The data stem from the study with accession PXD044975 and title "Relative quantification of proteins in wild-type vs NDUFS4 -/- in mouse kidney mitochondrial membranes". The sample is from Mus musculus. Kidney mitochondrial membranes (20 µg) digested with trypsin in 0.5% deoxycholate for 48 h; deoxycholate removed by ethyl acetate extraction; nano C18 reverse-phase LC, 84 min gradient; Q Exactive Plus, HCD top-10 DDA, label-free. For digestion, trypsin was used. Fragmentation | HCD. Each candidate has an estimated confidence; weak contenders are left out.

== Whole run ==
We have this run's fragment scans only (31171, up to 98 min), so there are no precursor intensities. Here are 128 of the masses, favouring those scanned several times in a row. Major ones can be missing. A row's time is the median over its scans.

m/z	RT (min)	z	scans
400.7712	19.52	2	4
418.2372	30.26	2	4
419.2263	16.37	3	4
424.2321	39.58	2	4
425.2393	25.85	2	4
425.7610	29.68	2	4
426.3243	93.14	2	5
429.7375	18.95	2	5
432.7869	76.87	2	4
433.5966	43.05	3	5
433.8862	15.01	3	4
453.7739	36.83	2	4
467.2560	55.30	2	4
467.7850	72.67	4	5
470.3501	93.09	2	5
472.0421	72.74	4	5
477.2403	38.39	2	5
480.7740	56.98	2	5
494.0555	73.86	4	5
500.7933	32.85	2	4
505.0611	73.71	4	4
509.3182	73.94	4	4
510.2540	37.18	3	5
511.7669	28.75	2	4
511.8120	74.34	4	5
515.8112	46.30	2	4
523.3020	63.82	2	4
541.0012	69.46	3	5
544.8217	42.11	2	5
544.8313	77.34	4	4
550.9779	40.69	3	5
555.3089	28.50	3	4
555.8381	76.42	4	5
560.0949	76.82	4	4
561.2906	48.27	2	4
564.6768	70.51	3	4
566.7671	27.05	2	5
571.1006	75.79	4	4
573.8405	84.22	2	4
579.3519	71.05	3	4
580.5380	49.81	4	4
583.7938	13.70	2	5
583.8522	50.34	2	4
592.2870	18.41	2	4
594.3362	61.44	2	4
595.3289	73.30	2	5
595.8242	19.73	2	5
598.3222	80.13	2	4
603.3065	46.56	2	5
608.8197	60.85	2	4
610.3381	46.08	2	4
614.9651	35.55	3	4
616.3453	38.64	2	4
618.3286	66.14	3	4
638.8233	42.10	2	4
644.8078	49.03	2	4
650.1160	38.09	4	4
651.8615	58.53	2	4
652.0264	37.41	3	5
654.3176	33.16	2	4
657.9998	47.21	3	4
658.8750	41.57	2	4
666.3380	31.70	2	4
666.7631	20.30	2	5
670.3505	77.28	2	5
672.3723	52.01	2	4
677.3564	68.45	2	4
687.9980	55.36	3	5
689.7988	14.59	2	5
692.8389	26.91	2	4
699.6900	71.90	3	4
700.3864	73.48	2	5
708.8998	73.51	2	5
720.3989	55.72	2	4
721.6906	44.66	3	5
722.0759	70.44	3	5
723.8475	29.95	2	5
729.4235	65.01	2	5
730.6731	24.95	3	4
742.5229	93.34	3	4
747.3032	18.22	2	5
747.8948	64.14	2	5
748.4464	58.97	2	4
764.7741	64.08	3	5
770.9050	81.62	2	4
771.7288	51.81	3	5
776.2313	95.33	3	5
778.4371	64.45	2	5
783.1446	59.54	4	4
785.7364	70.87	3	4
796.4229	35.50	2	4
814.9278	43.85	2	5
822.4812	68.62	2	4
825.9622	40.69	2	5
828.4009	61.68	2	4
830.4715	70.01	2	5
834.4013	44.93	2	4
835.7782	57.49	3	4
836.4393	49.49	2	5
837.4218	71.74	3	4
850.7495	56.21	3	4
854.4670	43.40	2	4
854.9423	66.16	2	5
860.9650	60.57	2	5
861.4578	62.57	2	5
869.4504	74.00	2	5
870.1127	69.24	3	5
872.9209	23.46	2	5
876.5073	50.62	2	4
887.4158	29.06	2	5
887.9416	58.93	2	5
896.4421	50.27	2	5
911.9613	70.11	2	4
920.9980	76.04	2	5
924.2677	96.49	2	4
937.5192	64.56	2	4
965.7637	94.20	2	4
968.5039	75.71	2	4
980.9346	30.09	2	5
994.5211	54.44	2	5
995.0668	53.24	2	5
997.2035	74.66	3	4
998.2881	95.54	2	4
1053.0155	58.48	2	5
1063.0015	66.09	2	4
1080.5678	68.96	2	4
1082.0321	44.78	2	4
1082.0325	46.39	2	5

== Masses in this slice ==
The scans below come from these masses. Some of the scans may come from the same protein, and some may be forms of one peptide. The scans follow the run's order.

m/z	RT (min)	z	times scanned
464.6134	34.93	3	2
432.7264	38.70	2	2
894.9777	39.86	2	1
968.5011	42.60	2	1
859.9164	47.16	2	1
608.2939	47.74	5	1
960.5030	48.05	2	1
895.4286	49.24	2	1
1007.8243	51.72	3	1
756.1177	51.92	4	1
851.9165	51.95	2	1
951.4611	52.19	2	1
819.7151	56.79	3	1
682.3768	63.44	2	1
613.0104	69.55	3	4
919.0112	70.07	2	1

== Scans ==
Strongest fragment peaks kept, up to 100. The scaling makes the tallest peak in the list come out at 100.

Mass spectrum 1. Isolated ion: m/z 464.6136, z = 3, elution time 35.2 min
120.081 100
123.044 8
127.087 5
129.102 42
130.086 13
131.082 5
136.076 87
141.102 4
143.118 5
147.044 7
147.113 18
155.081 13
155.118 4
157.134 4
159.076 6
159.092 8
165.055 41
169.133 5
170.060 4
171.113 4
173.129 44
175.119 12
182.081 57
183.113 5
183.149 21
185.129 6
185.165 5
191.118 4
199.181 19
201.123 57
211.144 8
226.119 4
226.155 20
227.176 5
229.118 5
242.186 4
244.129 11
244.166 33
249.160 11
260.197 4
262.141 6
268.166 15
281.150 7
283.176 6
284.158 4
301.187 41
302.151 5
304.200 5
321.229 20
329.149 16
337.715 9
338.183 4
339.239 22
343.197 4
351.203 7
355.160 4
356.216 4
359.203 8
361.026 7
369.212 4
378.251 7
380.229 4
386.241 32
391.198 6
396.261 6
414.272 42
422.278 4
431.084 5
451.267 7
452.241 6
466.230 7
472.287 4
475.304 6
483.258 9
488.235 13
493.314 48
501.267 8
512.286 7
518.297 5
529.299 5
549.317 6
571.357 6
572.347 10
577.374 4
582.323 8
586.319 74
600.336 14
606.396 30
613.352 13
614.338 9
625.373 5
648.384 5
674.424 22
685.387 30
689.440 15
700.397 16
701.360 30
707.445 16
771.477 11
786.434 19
Likeliest peptide: KPLPGITVGDIGPK (99%)
Peak identities:
- y1, 147.113
- y2, 244.166
- y3, 301.187
- y4, 414.272
- y5, 529.299
- y6, 586.319
- y7, 685.387
- y7++, 343.197
- y8, 786.434
- b2, 226.155
- b3, 339.239
- b5, 493.314
- b6, 606.396
- b7, 707.445
- y1-H2O, 129.102
- y1-NH3, 130.086
- y3-H2O, 283.176
- y3-NH3, 284.158
- y4-H2O, 396.261
- y11-H2O++, 518.297
- b3-H2O, 321.229
- b5-H2O, 475.304
- b7-H2O, 689.440
- int. LPG, 268.166
- int. PGIT, 369.212

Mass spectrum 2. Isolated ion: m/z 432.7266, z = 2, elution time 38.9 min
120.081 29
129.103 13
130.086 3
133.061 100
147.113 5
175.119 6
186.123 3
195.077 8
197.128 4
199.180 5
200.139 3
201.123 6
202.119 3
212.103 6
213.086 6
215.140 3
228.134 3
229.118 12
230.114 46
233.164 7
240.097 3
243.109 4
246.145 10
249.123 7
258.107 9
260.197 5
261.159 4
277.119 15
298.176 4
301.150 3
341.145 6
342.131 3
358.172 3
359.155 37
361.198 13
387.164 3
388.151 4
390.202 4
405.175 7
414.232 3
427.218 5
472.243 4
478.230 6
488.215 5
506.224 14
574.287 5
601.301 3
Likeliest peptide: TQEFILN (98%)
Peak identities:
- y1, 133.061
- y2, 246.145
- b2, 230.114
- b3, 359.155
- b4, 506.224
- y2-H2O, 228.134
- y2-NH3, 229.118
- b2-H2O, 212.103
- b2-NH3, 213.086
- b3-H2O, 341.145
- b3-NH3, 342.131
- b4-H2O, 488.215
- b5-H2O, 601.301
- a2, 202.119
- a4, 478.230
- int. FI-CO, 233.164
- int. QE-H2O, 240.097
- int. EF-CO, 249.123
- int. QE, 258.107
- int. FI, 261.159
- int. EF, 277.119
- int. QEF-H2O, 387.164
- int. EFI, 390.202
- int. QEF, 405.175
- imm F, 120.081

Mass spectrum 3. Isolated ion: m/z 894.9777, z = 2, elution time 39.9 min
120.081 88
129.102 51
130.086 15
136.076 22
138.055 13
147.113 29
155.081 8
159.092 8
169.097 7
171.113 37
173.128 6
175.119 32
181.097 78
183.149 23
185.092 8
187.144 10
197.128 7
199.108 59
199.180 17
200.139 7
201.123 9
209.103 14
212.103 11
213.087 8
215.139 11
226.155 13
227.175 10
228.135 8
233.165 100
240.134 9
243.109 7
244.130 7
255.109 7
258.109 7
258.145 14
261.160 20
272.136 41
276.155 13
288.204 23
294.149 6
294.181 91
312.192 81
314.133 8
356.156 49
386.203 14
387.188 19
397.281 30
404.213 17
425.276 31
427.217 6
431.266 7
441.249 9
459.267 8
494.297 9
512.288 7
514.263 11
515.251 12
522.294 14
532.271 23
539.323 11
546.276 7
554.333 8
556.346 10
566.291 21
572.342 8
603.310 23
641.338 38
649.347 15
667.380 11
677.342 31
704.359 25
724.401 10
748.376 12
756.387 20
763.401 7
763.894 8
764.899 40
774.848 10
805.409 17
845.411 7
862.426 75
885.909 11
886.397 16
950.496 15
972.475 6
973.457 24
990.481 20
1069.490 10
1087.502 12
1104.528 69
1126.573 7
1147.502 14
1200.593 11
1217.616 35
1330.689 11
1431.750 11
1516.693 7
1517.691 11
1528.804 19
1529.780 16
Likeliest peptide: FIPTLLNQGTTAQQEK (99%)
Peak identities:
- y1, 147.113
- y2, 276.155
- y3, 404.213
- y4, 532.271
- y5, 603.310
- y6, 704.359
- y7, 805.409
- y8, 862.426
- y9, 990.481
- y10, 1104.528
- y11, 1217.616
- y12, 1330.689
- y13, 1431.750
- y14, 1528.804
- y14++, 764.899
- b2, 261.160
- b4, 459.267
- b5, 572.342
- y1-H2O, 129.102
- y1-NH3, 130.086
- y2-H2O, 258.145
- y3-H2O, 386.203
- y3-NH3, 387.188
- y4-H2O, 514.263
- y4-NH3, 515.251
- y8-NH3, 845.411
- y9-H2O, 972.475
- y9-NH3, 973.457
- y10-NH3, 1087.502
- y11-NH3, 1200.593
- y14-NH3++, 756.387
- b4-H2O, 441.249
- b5-H2O, 554.333
- a2, 233.165
- a4, 431.266
- int. PT-CO, 171.113
- int. PT-H2O, 181.097
- int. TL-CO, 187.144
- int. TL-H2O, 197.128
- int. PT, 199.108
- int. LL-CO, 199.180
- int. LN-CO, 200.139
- int. TL, 215.139
- int. LL, 227.175
- int. LN, 228.135
- int. NQ, 243.109
- int. QE, 258.109
- int. IPT-H2O, 294.181
- int. IPT, 312.192
- int. IPTL, 425.276
- int. PTLLNQ, 667.380
- imm F, 120.081

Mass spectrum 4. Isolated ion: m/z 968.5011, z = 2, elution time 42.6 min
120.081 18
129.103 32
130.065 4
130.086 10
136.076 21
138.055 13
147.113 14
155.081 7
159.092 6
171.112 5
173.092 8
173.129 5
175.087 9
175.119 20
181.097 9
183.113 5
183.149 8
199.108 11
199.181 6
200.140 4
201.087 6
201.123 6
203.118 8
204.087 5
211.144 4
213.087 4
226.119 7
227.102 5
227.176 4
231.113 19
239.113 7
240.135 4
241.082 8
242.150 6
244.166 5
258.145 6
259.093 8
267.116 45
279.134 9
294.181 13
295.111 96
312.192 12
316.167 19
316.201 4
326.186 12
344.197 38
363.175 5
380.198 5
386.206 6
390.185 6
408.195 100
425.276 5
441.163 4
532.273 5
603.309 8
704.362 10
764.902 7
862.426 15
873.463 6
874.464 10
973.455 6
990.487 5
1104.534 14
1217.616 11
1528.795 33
Relative to scan 3, this peptide measures about 147.05 Da heavier. The peaks in common include scan 3's y5, y6, y8, y9, y10, y11, y14 and y14++.
Likeliest peptide: M[Oxidation]FIPTLLNQGTTAQQEK (90%)
Peak identities:
- y1, 147.113
- y4, 532.273
- y5, 603.309
- y6, 704.362
- y8, 862.426
- y9, 990.487
- y10, 1104.534
- y11, 1217.616
- y14, 1528.795
- y14++, 764.902
- b2, 295.111
- b3, 408.195
- y1-H2O, 129.103
- y1-NH3, 130.086
- y2-H2O, 258.145
- y3-H2O, 386.206
- y9-NH3, 973.455
- b2-CH4SO, 231.113
- b3-CH4SO, 344.197
- b3-H2O, 390.185
- a2, 267.116
- a3, 380.198
- int. TA-H2O, 155.081
- int. PT-CO, 171.112
- int. TA, 173.092
- int. PT-H2O, 181.097
- int. IP-CO, 183.149
- int. PT, 199.108
- int. LL-CO, 199.181
- int. IP, 211.144
- int. LL, 227.176
- int. IPT-H2O, 294.181
- int. IPT, 312.192
- int. IPTL, 425.276
- imm F, 120.081

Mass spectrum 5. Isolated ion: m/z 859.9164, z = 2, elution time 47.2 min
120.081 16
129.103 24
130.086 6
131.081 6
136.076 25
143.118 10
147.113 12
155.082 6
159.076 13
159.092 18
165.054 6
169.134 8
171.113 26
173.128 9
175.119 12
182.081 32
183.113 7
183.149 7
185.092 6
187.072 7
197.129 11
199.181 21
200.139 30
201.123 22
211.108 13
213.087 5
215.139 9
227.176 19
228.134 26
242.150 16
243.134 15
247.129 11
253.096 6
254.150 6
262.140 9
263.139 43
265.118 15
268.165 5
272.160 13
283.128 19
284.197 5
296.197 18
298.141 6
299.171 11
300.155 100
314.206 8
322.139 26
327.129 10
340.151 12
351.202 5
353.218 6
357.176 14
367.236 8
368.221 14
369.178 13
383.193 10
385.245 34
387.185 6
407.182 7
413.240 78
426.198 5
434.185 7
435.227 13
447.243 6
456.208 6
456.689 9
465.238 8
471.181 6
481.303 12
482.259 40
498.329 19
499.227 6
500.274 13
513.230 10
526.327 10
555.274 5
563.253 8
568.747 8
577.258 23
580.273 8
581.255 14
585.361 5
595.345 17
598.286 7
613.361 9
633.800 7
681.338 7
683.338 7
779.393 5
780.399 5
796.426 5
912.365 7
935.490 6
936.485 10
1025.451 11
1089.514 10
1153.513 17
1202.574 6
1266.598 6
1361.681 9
Likeliest peptide: WM[Oxidation]HPSQELQIIGTY (98%)
Peak identities:
- y1, 182.081
- y2, 283.128
- y3, 340.151
- b3, 471.181
- b7, 912.365
- b7++, 456.689
- b8, 1025.451
- b8++, 513.230
- b9, 1153.513
- b9++, 577.258
- b10, 1266.598
- b10++, 633.800
- y2-H2O, 265.118
- y3-H2O, 322.139
- y4-H2O, 435.227
- b3-CH4SO, 407.182
- b9-CH4SO, 1089.514
- b9-NH3++, 568.747
- b11-H2O++, 681.338
- int. IGT-H2O, 254.150
- int. IGT, 272.160
- int. IIG, 284.197
- int. IIGT, 385.245
- int. PSQEL, 555.274
- int. PSQELQ, 683.338
- imm Y, 136.076
- imm W, 159.092

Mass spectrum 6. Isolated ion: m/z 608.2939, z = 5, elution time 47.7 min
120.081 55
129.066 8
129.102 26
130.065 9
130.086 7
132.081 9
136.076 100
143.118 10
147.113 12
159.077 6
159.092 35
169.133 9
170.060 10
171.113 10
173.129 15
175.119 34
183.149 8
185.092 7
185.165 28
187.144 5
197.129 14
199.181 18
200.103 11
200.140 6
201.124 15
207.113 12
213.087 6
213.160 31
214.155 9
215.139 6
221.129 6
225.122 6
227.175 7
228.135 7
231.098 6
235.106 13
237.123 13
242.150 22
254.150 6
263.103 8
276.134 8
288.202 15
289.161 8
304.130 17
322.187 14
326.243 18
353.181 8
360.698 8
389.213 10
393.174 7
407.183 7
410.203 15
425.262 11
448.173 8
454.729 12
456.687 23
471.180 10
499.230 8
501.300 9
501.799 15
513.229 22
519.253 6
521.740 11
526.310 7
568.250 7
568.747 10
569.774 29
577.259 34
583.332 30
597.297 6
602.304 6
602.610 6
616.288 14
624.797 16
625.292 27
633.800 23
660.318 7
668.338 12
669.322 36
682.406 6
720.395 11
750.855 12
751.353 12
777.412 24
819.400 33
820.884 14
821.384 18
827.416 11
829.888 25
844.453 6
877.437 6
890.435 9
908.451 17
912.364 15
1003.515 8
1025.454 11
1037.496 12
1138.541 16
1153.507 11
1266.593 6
Compared with scan 5, the neutral mass is about 1318.61 Da heavier. The peaks in common include scan 5's b7, b7++, b8, b8++, b9, b9++, b10 and b10++.
Likeliest peptide: WM[Oxidation]HPSQELQIIGTYAQTEMGHGTHLR (98%)
Peak identities:
- y1, 175.119
- y2, 288.202
- y3, 425.262
- y4, 526.310
- y5, 583.332
- y6, 720.395
- y6++, 360.698
- y7, 777.412
- y7++, 389.213
- y8, 908.451
- y8++, 454.729
- y9, 1037.496
- y9++, 519.253
- y10, 1138.541
- y10++, 569.774
- y12++, 669.322
- y13++, 750.855
- y15++, 829.888
- b3, 471.180
- b7, 912.364
- b7++, 456.687
- b8, 1025.454
- b8++, 513.229
- b9, 1153.507
- b9++, 577.259
- b10, 1266.593
- b10++, 633.800
- y8-H2O, 890.435
- y12-H2O++, 660.318
- y15-H2O++, 820.884
- b3-CH4SO, 407.183
- b7-NH3++, 448.173
- b9-H2O++, 568.250
- b9-NH3++, 568.747
- b10-H2O++, 624.797
- b10-NH3++, 625.292
- int. IG-CO, 143.118
- int. GT, 159.077
- int. IG, 171.113
- int. PS, 185.092
- int. II-CO, 199.181
- int. AQ, 200.103
- int. YA-CO, 207.113
- int. TE-H2O, 213.087
- int. LQ-CO, 214.155
- int. II, 227.175
- int. TE, 231.098
- int. YA, 235.106
- int. LQ, 242.150
- int. GTYA, 393.174
- imm Y, 136.076
- imm W, 159.092
- y13++ M+1, 751.353
- y15-H2O++ M+1, 821.384

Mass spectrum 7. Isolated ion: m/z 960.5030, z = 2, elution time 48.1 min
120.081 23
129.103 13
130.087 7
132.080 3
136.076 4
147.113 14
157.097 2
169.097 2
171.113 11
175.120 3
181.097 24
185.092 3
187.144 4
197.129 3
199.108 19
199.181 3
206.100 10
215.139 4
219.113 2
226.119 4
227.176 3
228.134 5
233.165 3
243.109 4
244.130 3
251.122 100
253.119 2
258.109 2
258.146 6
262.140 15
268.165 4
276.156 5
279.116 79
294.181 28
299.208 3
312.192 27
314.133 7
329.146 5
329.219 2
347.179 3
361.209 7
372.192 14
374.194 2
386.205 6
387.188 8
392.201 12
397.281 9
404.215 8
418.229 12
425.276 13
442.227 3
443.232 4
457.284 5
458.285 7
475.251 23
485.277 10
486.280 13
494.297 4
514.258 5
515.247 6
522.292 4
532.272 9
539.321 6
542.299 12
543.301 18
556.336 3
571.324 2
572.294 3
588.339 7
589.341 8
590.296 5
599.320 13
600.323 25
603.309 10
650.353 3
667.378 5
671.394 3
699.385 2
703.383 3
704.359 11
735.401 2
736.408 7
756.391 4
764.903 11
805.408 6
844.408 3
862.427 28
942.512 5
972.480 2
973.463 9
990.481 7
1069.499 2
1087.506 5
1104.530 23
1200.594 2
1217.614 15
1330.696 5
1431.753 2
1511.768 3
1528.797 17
Compared with scan 4, the neutral mass is about 16.00 Da lighter. Recurring here: scan 4's y5, y6, y8, y9, y10, y11, y14 and y14++. Shifted by that mass: scan 4's b2 to 279.116, b3 to 392.201.
Likeliest peptide: MFIPTLLNQGTTAQQEK (99%)
Peak identities:
- y1, 147.113
- y2, 276.156
- y3, 404.215
- y4, 532.272
- y5, 603.309
- y6, 704.359
- y7, 805.408
- y8, 862.427
- y9, 990.481
- y10, 1104.530
- y11, 1217.614
- y12, 1330.696
- y13, 1431.753
- y14, 1528.797
- y14++, 764.903
- b2, 279.116
- b3, 392.201
- b5, 590.296
- b6, 703.383
- y1-H2O, 129.103
- y1-NH3, 130.087
- y2-H2O, 258.146
- y3-H2O, 386.205
- y3-NH3, 387.188
- y4-H2O, 514.258
- y4-NH3, 515.247
- y8-H2O, 844.408
- y9-H2O, 972.480
- y9-NH3, 973.463
- y10-NH3, 1087.506
- y11-NH3, 1200.594
- y14-NH3, 1511.768
- y14-NH3++, 756.391
- b3-H2O, 374.194
- b5-H2O, 572.294
- a2, 251.122
- int. PT-CO, 171.113
- int. PT-H2O, 181.097
- int. TL-CO, 187.144
- int. TL-H2O, 197.129
- int. PT, 199.108
- int. LL-CO, 199.181
- int. TL, 215.139
- int. LL, 227.176
- int. LN, 228.134
- int. NQ, 243.109
- int. QE, 258.109
- int. IPT-H2O, 294.181
- int. IPT, 312.192
- int. IPTL, 425.276
- int. PTLLN, 539.321
- int. PTLLNQ, 667.378
- imm F, 120.081

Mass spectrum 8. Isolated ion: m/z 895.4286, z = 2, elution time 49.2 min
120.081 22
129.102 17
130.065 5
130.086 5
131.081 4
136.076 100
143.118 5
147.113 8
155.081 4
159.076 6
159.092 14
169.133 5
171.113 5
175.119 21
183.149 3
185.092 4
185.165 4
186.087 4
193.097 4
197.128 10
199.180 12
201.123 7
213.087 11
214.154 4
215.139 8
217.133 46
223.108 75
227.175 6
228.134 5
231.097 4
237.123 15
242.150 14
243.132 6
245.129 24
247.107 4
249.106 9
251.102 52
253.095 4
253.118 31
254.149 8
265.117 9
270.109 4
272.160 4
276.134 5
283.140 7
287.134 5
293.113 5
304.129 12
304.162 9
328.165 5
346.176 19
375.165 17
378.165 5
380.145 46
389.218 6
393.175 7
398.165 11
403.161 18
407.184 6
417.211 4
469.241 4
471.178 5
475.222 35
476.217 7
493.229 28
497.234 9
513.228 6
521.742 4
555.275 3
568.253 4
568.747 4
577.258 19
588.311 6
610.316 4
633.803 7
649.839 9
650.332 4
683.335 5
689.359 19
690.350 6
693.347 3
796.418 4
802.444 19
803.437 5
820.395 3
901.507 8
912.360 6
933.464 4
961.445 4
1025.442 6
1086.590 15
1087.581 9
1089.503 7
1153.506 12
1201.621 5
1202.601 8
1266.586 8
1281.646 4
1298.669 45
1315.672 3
Likeliest peptide: WM[Oxidation]HPSQELQIIGTYA (40%); or none of these (60%)
Peak identities:
- y2, 253.118
- b3, 471.178
- b7, 912.360
- b8, 1025.442
- b8++, 513.228
- b9, 1153.506
- b9++, 577.258
- b10, 1266.586
- b10++, 633.803
- b11++, 690.350
- y4-H2O, 393.175
- b3-CH4SO, 407.184
- b8-CH4SO, 961.445
- b9-CH4SO, 1089.503
- b9-H2O++, 568.253
- b9-NH3++, 568.747
- b11-CH4SO, 1315.672
- int. IGT-H2O, 254.149
- int. IGT, 272.160
- int. PSQEL, 555.275
- int. PSQELQ, 683.335
- imm Y, 136.076
- imm W, 159.092

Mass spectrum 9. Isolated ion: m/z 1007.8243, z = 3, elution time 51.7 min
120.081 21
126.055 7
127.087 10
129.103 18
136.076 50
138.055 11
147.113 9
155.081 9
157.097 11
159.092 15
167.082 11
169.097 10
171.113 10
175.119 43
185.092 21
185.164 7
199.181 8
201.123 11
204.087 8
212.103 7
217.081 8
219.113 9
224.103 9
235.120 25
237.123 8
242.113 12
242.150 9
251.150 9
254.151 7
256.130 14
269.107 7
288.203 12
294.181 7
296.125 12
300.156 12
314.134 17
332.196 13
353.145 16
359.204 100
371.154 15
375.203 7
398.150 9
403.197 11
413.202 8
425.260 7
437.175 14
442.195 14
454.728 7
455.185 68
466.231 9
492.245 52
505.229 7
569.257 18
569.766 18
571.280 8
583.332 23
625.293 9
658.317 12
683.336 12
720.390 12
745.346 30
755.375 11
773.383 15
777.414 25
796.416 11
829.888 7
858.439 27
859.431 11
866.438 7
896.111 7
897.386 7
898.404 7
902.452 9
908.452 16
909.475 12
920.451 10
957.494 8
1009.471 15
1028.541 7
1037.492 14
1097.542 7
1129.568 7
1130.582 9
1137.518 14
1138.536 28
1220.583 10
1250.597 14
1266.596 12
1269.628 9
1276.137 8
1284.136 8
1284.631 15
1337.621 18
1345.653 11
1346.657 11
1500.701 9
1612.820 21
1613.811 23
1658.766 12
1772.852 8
Relative to scan 6, this peptide measures about 15.98 Da lighter. Shared peaks include that scan's y6, y7, y8, y8++, y9, y10, y10++ and y15++. Moved by the same mass, divided by the ion's charge: that scan's b8++ to 505.229, b9 to 1137.518, b9++ to 569.257, b10 to 1250.597.
Likeliest peptide: WMHPSQELQIIGTYAQTEMGHGTHLR (99%)
Peak identities:
- y1, 175.119
- y2, 288.203
- y3, 425.260
- y5, 583.332
- y6, 720.390
- y7, 777.414
- y8, 908.452
- y8++, 454.728
- y9, 1037.492
- y10, 1138.536
- y10++, 569.766
- y11, 1266.596
- y12, 1337.621
- y13, 1500.701
- y15, 1658.766
- y15++, 829.888
- y23++, 1284.136
- b3, 455.185
- b8++, 505.229
- b9, 1137.518
- b9++, 569.257
- b10, 1250.597
- y11-NH3++, 625.293
- b3-H2O, 437.175
- b11-H2O, 1345.653
- b11-NH3, 1346.657
- int. PSQE, 442.195
- int. PSQELQ, 683.336
- imm Y, 136.076
- imm W, 159.092
- y23++ M+1, 1284.631

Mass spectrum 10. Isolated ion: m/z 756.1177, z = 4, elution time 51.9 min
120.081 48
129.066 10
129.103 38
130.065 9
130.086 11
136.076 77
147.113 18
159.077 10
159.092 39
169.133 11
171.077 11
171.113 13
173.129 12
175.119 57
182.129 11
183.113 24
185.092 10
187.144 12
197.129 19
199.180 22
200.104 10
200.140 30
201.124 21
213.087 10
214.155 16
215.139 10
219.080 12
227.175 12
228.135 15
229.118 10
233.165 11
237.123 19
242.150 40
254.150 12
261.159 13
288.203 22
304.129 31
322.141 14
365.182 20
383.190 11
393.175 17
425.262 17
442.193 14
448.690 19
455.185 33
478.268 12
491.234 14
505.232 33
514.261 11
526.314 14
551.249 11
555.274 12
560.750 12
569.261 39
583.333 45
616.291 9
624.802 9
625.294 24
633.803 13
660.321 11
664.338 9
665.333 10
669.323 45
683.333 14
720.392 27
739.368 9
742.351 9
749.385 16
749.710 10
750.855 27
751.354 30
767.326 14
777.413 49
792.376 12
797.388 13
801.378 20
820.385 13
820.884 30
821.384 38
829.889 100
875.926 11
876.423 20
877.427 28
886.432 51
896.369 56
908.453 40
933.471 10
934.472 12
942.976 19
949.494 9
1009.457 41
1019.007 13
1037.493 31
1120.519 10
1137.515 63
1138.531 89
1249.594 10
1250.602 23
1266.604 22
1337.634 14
Same neutral mass as scan 9, at another charge and at about the same time. The peaks in common include that scan's y5, y6, y7, y8, y9, y11, y12 and y15++.
Likeliest peptide: WMHPSQELQIIGTYAQTEMGHGTHLR (99%)
Peak identities:
- y1, 175.119
- y2, 288.203
- y3, 425.262
- y4, 526.314
- y5, 583.333
- y6, 720.392
- y7, 777.413
- y8, 908.453
- y9, 1037.493
- y11, 1266.604
- y11++, 633.803
- y12, 1337.634
- y12++, 669.323
- y13++, 750.855
- y14++, 801.378
- y15++, 829.889
- y16++, 886.432
- y17++, 942.976
- b3, 455.185
- b6, 767.326
- b7, 896.369
- b7++, 448.690
- b8, 1009.457
- b8++, 505.232
- b9, 1137.515
- b9++, 569.261
- b10, 1250.602
- y11-H2O++, 624.802
- y11-NH3++, 625.294
- y12-H2O++, 660.321
- y14-H2O++, 792.376
- y15-H2O++, 820.884
- y15-NH3++, 821.384
- y16-H2O++, 877.427
- b9-NH3++, 560.750
- int. GT, 159.077
- int. IG, 171.113
- int. PS, 185.092
- int. II-CO, 199.180
- int. AQ, 200.104
- int. LQ-CO, 214.155
- int. II, 227.175
- int. LQ, 242.150
- int. GTY-H2O, 304.129
- int. GTY, 322.141
- int. GTYA, 393.175
- int. PSQE, 442.193
- int. PSQEL, 555.274
- int. PSQELQ, 683.333
- imm Y, 136.076
- imm W, 159.092
- y13++ M+1, 751.354

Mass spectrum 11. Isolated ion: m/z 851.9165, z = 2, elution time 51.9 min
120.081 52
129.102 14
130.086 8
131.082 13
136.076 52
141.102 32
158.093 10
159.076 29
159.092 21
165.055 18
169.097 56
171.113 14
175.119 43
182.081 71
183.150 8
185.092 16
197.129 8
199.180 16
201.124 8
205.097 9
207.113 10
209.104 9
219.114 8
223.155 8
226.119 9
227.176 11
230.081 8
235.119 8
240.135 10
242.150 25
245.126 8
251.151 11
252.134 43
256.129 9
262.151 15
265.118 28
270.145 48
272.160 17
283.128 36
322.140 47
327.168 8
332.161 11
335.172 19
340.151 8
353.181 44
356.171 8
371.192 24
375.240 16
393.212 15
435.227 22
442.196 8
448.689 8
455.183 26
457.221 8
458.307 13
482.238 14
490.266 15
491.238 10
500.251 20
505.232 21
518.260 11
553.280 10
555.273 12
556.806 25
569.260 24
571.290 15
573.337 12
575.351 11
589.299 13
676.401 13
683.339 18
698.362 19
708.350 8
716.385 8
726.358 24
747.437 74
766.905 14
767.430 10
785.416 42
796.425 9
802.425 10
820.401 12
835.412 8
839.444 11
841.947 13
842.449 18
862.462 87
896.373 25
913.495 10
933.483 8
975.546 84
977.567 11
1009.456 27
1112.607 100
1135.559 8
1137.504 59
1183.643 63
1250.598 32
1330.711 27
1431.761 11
Compared with scan 5, this peptide measures about 16.00 Da lighter. Shared peaks include scan 5's y1, y2 and y3. Shifted by that mass, divided by the ion's charge: scan 5's b3 to 455.183, b7 to 896.373, b7++ to 448.689, b8 to 1009.456, b8++ to 505.232.
Likeliest peptide: WMHPSQELQIIGTY (99%)
Peak identities:
- y1, 182.081
- y2, 283.128
- y3, 340.151
- b3, 455.183
- b7, 896.373
- b7++, 448.689
- b8, 1009.456
- b8++, 505.232
- b9++, 569.260
- b10, 1250.598
- y2-H2O, 265.118
- y3-H2O, 322.140
- y4-H2O, 435.227
- int. IGT, 272.160
- int. QEL-H2O, 353.181
- int. QEL, 371.192
- int. PSQE, 442.196
- int. PSQEL, 555.273
- int. PSQELQ, 683.339
- imm Y, 136.076
- imm W, 159.092

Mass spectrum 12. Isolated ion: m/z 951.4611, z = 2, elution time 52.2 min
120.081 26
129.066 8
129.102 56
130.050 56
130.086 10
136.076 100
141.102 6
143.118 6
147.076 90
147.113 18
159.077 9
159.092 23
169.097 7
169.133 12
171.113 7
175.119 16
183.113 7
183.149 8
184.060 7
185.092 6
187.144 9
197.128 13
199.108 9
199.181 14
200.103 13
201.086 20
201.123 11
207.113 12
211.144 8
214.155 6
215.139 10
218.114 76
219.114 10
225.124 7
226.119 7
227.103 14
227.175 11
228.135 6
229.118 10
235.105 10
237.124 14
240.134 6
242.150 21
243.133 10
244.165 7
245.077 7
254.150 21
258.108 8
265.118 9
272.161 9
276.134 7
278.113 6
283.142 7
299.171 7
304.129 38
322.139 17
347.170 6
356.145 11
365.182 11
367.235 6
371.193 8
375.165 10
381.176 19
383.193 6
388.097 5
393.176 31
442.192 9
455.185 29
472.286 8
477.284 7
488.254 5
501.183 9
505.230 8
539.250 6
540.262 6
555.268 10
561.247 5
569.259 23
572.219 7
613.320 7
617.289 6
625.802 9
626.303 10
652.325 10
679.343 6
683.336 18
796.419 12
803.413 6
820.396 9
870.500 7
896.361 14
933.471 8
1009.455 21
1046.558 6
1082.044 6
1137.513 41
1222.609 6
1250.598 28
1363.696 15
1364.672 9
Relative to scan 11, the neutral mass is about 199.09 Da heavier. Recurring here: that scan's b3, b7, b8, b8++, b9++ and b10. Moved by the same mass: scan 11's y1 to 381.176 (y3 here), y3 to 539.250 (y5 here).
Likeliest peptide: WMHPSQELQIIGTYAQ (99%)
Peak identities:
- y1, 147.076
- y2, 218.114
- y3, 381.176
- y5, 539.250
- y6, 652.325
- b3, 455.185
- b7, 896.361
- b8, 1009.455
- b8++, 505.230
- b9, 1137.513
- b9++, 569.259
- b10, 1250.598
- b10++, 625.802
- y1-H2O, 129.066
- y1-NH3, 130.050
- y2-H2O, 200.103
- y2-NH3, 201.086
- b10-NH3++, 617.289
- a10, 1222.609
- int. IG-CO, 143.118
- int. GT, 159.077
- int. IG, 171.113
- int. PS, 185.092
- int. II-CO, 199.181
- int. LQ-CO, 214.155
- int. EL-CO, 215.139
- int. EL-H2O, 225.124
- int. II, 227.175
- int. TY-CO, 237.124
- int. LQ, 242.150
- int. EL, 243.133
- int. IGT-H2O, 254.150
- int. QE, 258.108
- int. TY, 265.118
- int. IGT, 272.161
- int. GTY-H2O, 304.129
- int. GTY, 322.139
- int. QEL, 371.193
- int. GTYA, 393.176
- int. PSQE, 442.192
- int. PSQELQ, 683.336
- imm Y, 136.076
- imm W, 159.092
- b10++ M+1, 626.303

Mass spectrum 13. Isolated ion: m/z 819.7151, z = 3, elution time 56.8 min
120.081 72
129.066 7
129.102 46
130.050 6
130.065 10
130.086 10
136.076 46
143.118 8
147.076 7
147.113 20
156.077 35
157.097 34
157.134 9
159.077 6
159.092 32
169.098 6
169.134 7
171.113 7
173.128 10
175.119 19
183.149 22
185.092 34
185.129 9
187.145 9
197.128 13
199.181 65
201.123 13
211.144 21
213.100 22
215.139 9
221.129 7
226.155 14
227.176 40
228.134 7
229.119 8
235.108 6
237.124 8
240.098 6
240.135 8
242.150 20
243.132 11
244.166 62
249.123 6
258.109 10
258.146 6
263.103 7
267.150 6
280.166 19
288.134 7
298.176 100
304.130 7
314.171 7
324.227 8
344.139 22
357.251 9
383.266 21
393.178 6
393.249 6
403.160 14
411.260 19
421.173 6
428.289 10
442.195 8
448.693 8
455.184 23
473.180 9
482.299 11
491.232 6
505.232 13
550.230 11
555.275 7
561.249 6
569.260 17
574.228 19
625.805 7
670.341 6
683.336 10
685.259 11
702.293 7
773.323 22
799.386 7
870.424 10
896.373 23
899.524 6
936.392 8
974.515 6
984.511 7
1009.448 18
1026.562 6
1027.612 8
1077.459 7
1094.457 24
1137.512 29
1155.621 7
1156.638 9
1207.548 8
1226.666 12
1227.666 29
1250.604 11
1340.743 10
Relative to scan 12, the neutral mass is about 555.22 Da heavier. Recurring here: that scan's b3, b7, b8, b8++, b9, b9++, b10 and b10++. Shifted by that mass: scan 12's y1 to 702.293 (y6 here), y2 to 773.323 (y7 here), y3 to 936.392 (y8 here), y5 to 1094.457 (y10 here), y6 to 1207.548 (y11 here).
Likeliest peptide: WMHPSQELQIIGTYAQTEMGH (99%)
Peak identities:
- y1, 156.077
- y2, 213.100
- y3, 344.139
- y4, 473.180
- y5, 574.228
- y6, 702.293
- y7, 773.323
- y8, 936.392
- y10, 1094.457
- y11, 1207.548
- b3, 455.184
- b7, 896.373
- b7++, 448.693
- b8, 1009.448
- b8++, 505.232
- b9, 1137.512
- b9++, 569.260
- b10, 1250.604
- b10++, 625.805
- y6-NH3, 685.259
- int. GTYA, 393.178
- int. PSQE, 442.195
- int. PSQEL, 555.275
- int. PSQELQ, 683.336
- imm Y, 136.076
- imm W, 159.092

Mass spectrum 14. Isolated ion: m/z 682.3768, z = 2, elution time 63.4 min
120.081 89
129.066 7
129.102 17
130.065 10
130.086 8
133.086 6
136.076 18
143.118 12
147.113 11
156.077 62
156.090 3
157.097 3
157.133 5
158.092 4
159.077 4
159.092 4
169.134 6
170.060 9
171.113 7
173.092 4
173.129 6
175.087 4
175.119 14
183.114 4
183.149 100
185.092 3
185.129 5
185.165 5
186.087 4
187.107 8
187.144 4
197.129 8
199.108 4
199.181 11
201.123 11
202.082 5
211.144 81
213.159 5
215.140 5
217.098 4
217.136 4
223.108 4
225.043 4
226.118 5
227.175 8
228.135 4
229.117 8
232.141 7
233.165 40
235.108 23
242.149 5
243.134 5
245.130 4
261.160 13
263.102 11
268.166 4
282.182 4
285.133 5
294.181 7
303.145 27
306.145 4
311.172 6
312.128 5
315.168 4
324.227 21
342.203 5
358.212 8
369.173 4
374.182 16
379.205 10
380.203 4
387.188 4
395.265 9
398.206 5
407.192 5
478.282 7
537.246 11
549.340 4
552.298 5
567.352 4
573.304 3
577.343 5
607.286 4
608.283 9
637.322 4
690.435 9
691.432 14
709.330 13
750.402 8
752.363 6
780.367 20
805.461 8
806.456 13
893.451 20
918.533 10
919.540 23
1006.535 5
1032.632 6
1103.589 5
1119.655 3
Likeliest peptide: LFPLLATAYAFH (99%)
Peak identities:
- y1, 156.077
- y2, 303.145
- y3, 374.182
- y4, 537.246
- y5, 608.283
- y6, 709.330
- y7, 780.367
- y8, 893.451
- y9, 1006.535
- y10, 1103.589
- y10++, 552.298
- b2, 261.160
- b3, 358.212
- y2-H2O, 285.133
- a2, 233.165
- int. AYA, 306.145
- int. PLL, 324.227
- int. PLLA, 395.265
- int. ATAY, 407.192
- int. PLLATA, 567.352
- imm F, 120.081
- imm Y, 136.076

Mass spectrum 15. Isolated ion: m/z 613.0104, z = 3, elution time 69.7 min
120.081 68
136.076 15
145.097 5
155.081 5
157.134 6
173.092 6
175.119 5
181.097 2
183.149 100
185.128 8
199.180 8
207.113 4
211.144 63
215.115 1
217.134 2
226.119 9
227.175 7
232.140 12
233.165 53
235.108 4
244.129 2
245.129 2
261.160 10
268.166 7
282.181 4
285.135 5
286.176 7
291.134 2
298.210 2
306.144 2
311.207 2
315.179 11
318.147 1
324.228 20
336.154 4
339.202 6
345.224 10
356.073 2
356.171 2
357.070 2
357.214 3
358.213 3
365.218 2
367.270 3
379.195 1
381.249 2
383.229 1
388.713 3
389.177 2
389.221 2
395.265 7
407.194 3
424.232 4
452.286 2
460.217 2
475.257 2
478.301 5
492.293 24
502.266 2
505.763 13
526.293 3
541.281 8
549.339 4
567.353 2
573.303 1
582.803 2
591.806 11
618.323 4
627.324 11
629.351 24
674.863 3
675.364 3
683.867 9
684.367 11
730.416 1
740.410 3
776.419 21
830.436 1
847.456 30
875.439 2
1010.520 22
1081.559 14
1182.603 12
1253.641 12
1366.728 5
Against scan 14, the neutral mass is about 473.27 Da heavier. Recurring here: scan 14's b2 and b3. Moved by the same mass: that scan's y1 to 629.351 (y5 here), y2 to 776.419 (y6 here), y3 to 847.456 (y7 here), y4 to 1010.520 (y8 here), y5 to 1081.559 (y9 here).
Likeliest peptide: LFPLLATAYAFHFLGR (99%)
Peak identities:
- y1, 175.119
- y2, 232.140
- y3, 345.224
- y4, 492.293
- y5, 629.351
- y5++, 315.179
- y6, 776.419
- y6++, 388.713
- y7, 847.456
- y7++, 424.232
- y8, 1010.520
- y8++, 505.763
- y9, 1081.559
- y9++, 541.281
- y10, 1182.603
- y10++, 591.806
- y11, 1253.641
- y11++, 627.324
- y12, 1366.728
- y12++, 683.867
- y13++, 740.410
- y14+++, 526.293
- b2, 261.160
- b3, 358.213
- y2-NH3, 215.115
- y7-NH3, 830.436
- y10-H2O++, 582.803
- y11-H2O++, 618.323
- y12-H2O++, 674.863
- a2, 233.165
- int. AT-CO, 145.097
- int. AT-H2O, 155.081
- int. LA-CO, 157.134
- int. AT, 173.092
- int. PL-CO, 183.149
- int. LA, 185.128
- int. LL-CO, 199.180
- int. AY-CO, 207.113
- int. PL, 211.144
- int. FP-CO, 217.134
- int. ATA-H2O, 226.119
- int. LL, 227.175
- int. AY, 235.108
- int. ATA, 244.129
- int. FP, 245.129
- int. LAT-H2O, 268.166
- int. FH, 285.135
- int. LAT, 286.176
- int. LLA, 298.210
- int. AYA, 306.144
- int. TAY-H2O, 318.147
- int. PLL, 324.228
- int. TAY, 336.154
- int. AFH, 356.171
- int. LATA, 357.214
- int. PLLA, 395.265
- int. ATAY, 407.194
- int. PLLATA, 567.353
- imm F, 120.081
- imm Y, 136.076
- y12-H2O++ M+1, 675.364
- y12++ M+1, 684.367

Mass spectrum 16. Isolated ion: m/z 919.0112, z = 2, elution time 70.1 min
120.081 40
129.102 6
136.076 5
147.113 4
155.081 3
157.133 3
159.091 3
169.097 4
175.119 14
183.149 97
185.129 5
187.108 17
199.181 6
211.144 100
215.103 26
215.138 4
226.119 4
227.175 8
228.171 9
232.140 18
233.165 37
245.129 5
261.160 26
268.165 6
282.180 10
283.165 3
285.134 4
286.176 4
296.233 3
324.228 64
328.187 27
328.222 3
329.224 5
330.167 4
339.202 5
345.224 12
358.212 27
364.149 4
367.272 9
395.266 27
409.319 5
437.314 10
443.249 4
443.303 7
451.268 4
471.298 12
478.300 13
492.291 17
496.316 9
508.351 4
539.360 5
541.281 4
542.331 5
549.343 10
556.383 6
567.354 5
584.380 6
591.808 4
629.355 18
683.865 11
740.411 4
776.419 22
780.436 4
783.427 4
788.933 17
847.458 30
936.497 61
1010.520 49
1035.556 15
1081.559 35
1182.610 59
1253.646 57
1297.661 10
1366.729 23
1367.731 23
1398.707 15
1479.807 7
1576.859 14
The same neutral mass as scan 15, at another charge and at about the same time. The peaks in common include that scan's y9, y9++, y10, y10++, y11, y12, y12++ and y13++.
Likeliest peptide: LFPLLATAYAFHFLGR (99%)
Peak identities:
- y1, 175.119
- y2, 232.140
- y3, 345.224
- y4, 492.291
- y5, 629.355
- y6, 776.419
- y7, 847.458
- y8, 1010.520
- y9, 1081.559
- y9++, 541.281
- y10, 1182.610
- y10++, 591.808
- y11, 1253.646
- y12, 1366.729
- y12++, 683.865
- y13, 1479.807
- y13++, 740.411
- y14, 1576.859
- y14++, 788.933
- b2, 261.160
- b3, 358.212
- b4, 471.298
- b5, 584.380
- a2, 233.165
- a4, 443.303
- a5, 556.383
- int. LA-CO, 157.133
- int. PL-CO, 183.149
- int. LA, 185.129
- int. LL-CO, 199.181
- int. PL, 211.144
- int. LL, 227.175
- int. FP, 245.129
- int. LAT-H2O, 268.165
- int. FH, 285.134
- int. LAT, 286.176
- int. PLL, 324.228
- int. PLLA, 395.266
- int. PLLAT, 496.316
- int. PLLATA, 567.354
- imm F, 120.081
- imm Y, 136.076
- y12 M+1, 1367.731

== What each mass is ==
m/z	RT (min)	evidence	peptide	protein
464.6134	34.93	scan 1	KPLPGITVGDIGPK	Acox1
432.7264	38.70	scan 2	TQEFILN	Acox1
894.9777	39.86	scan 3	FIPTLLNQGTTAQQEK	Acox1
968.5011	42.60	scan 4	M[Oxidation]FIPTLLNQGTTAQQEK	Acox1
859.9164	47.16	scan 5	WM[Oxidation]HPSQELQIIGTY	Acox1
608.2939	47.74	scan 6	WM[Oxidation]HPSQELQIIGTYAQTEMGHGTHLR	Acox1
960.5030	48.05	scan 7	MFIPTLLNQGTTAQQEK	Acox1
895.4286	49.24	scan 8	WM[Oxidation]HPSQELQIIGTYA (only a guess)	Acox1, if the peptide is right
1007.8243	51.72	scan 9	WMHPSQELQIIGTYAQTEMGHGTHLR	Acox1
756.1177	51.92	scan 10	WMHPSQELQIIGTYAQTEMGHGTHLR	Acox1
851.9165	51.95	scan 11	WMHPSQELQIIGTY	Acox1
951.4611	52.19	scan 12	WMHPSQELQIIGTYAQ	Acox1
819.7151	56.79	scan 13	WMHPSQELQIIGTYAQTEMGH	Acox1
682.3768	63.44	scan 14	LFPLLATAYAFH	Acox1
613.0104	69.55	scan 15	LFPLLATAYAFHFLGR	Acox1
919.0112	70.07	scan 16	LFPLLATAYAFHFLGR	Acox1

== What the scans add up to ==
- Scans 1, 2, 3, 4, 5, 6, 7, 9, 10, 11, 12, 13, 14, 15 and 16: 10 peptides of Peroxisomal acyl-coenzyme A oxidase 1 (Acox1, Q9R0H0). These scans cover residues 106-148, 160-166, 216-229 and 331-346 of its 661 residues. Scan 8 may belong here too.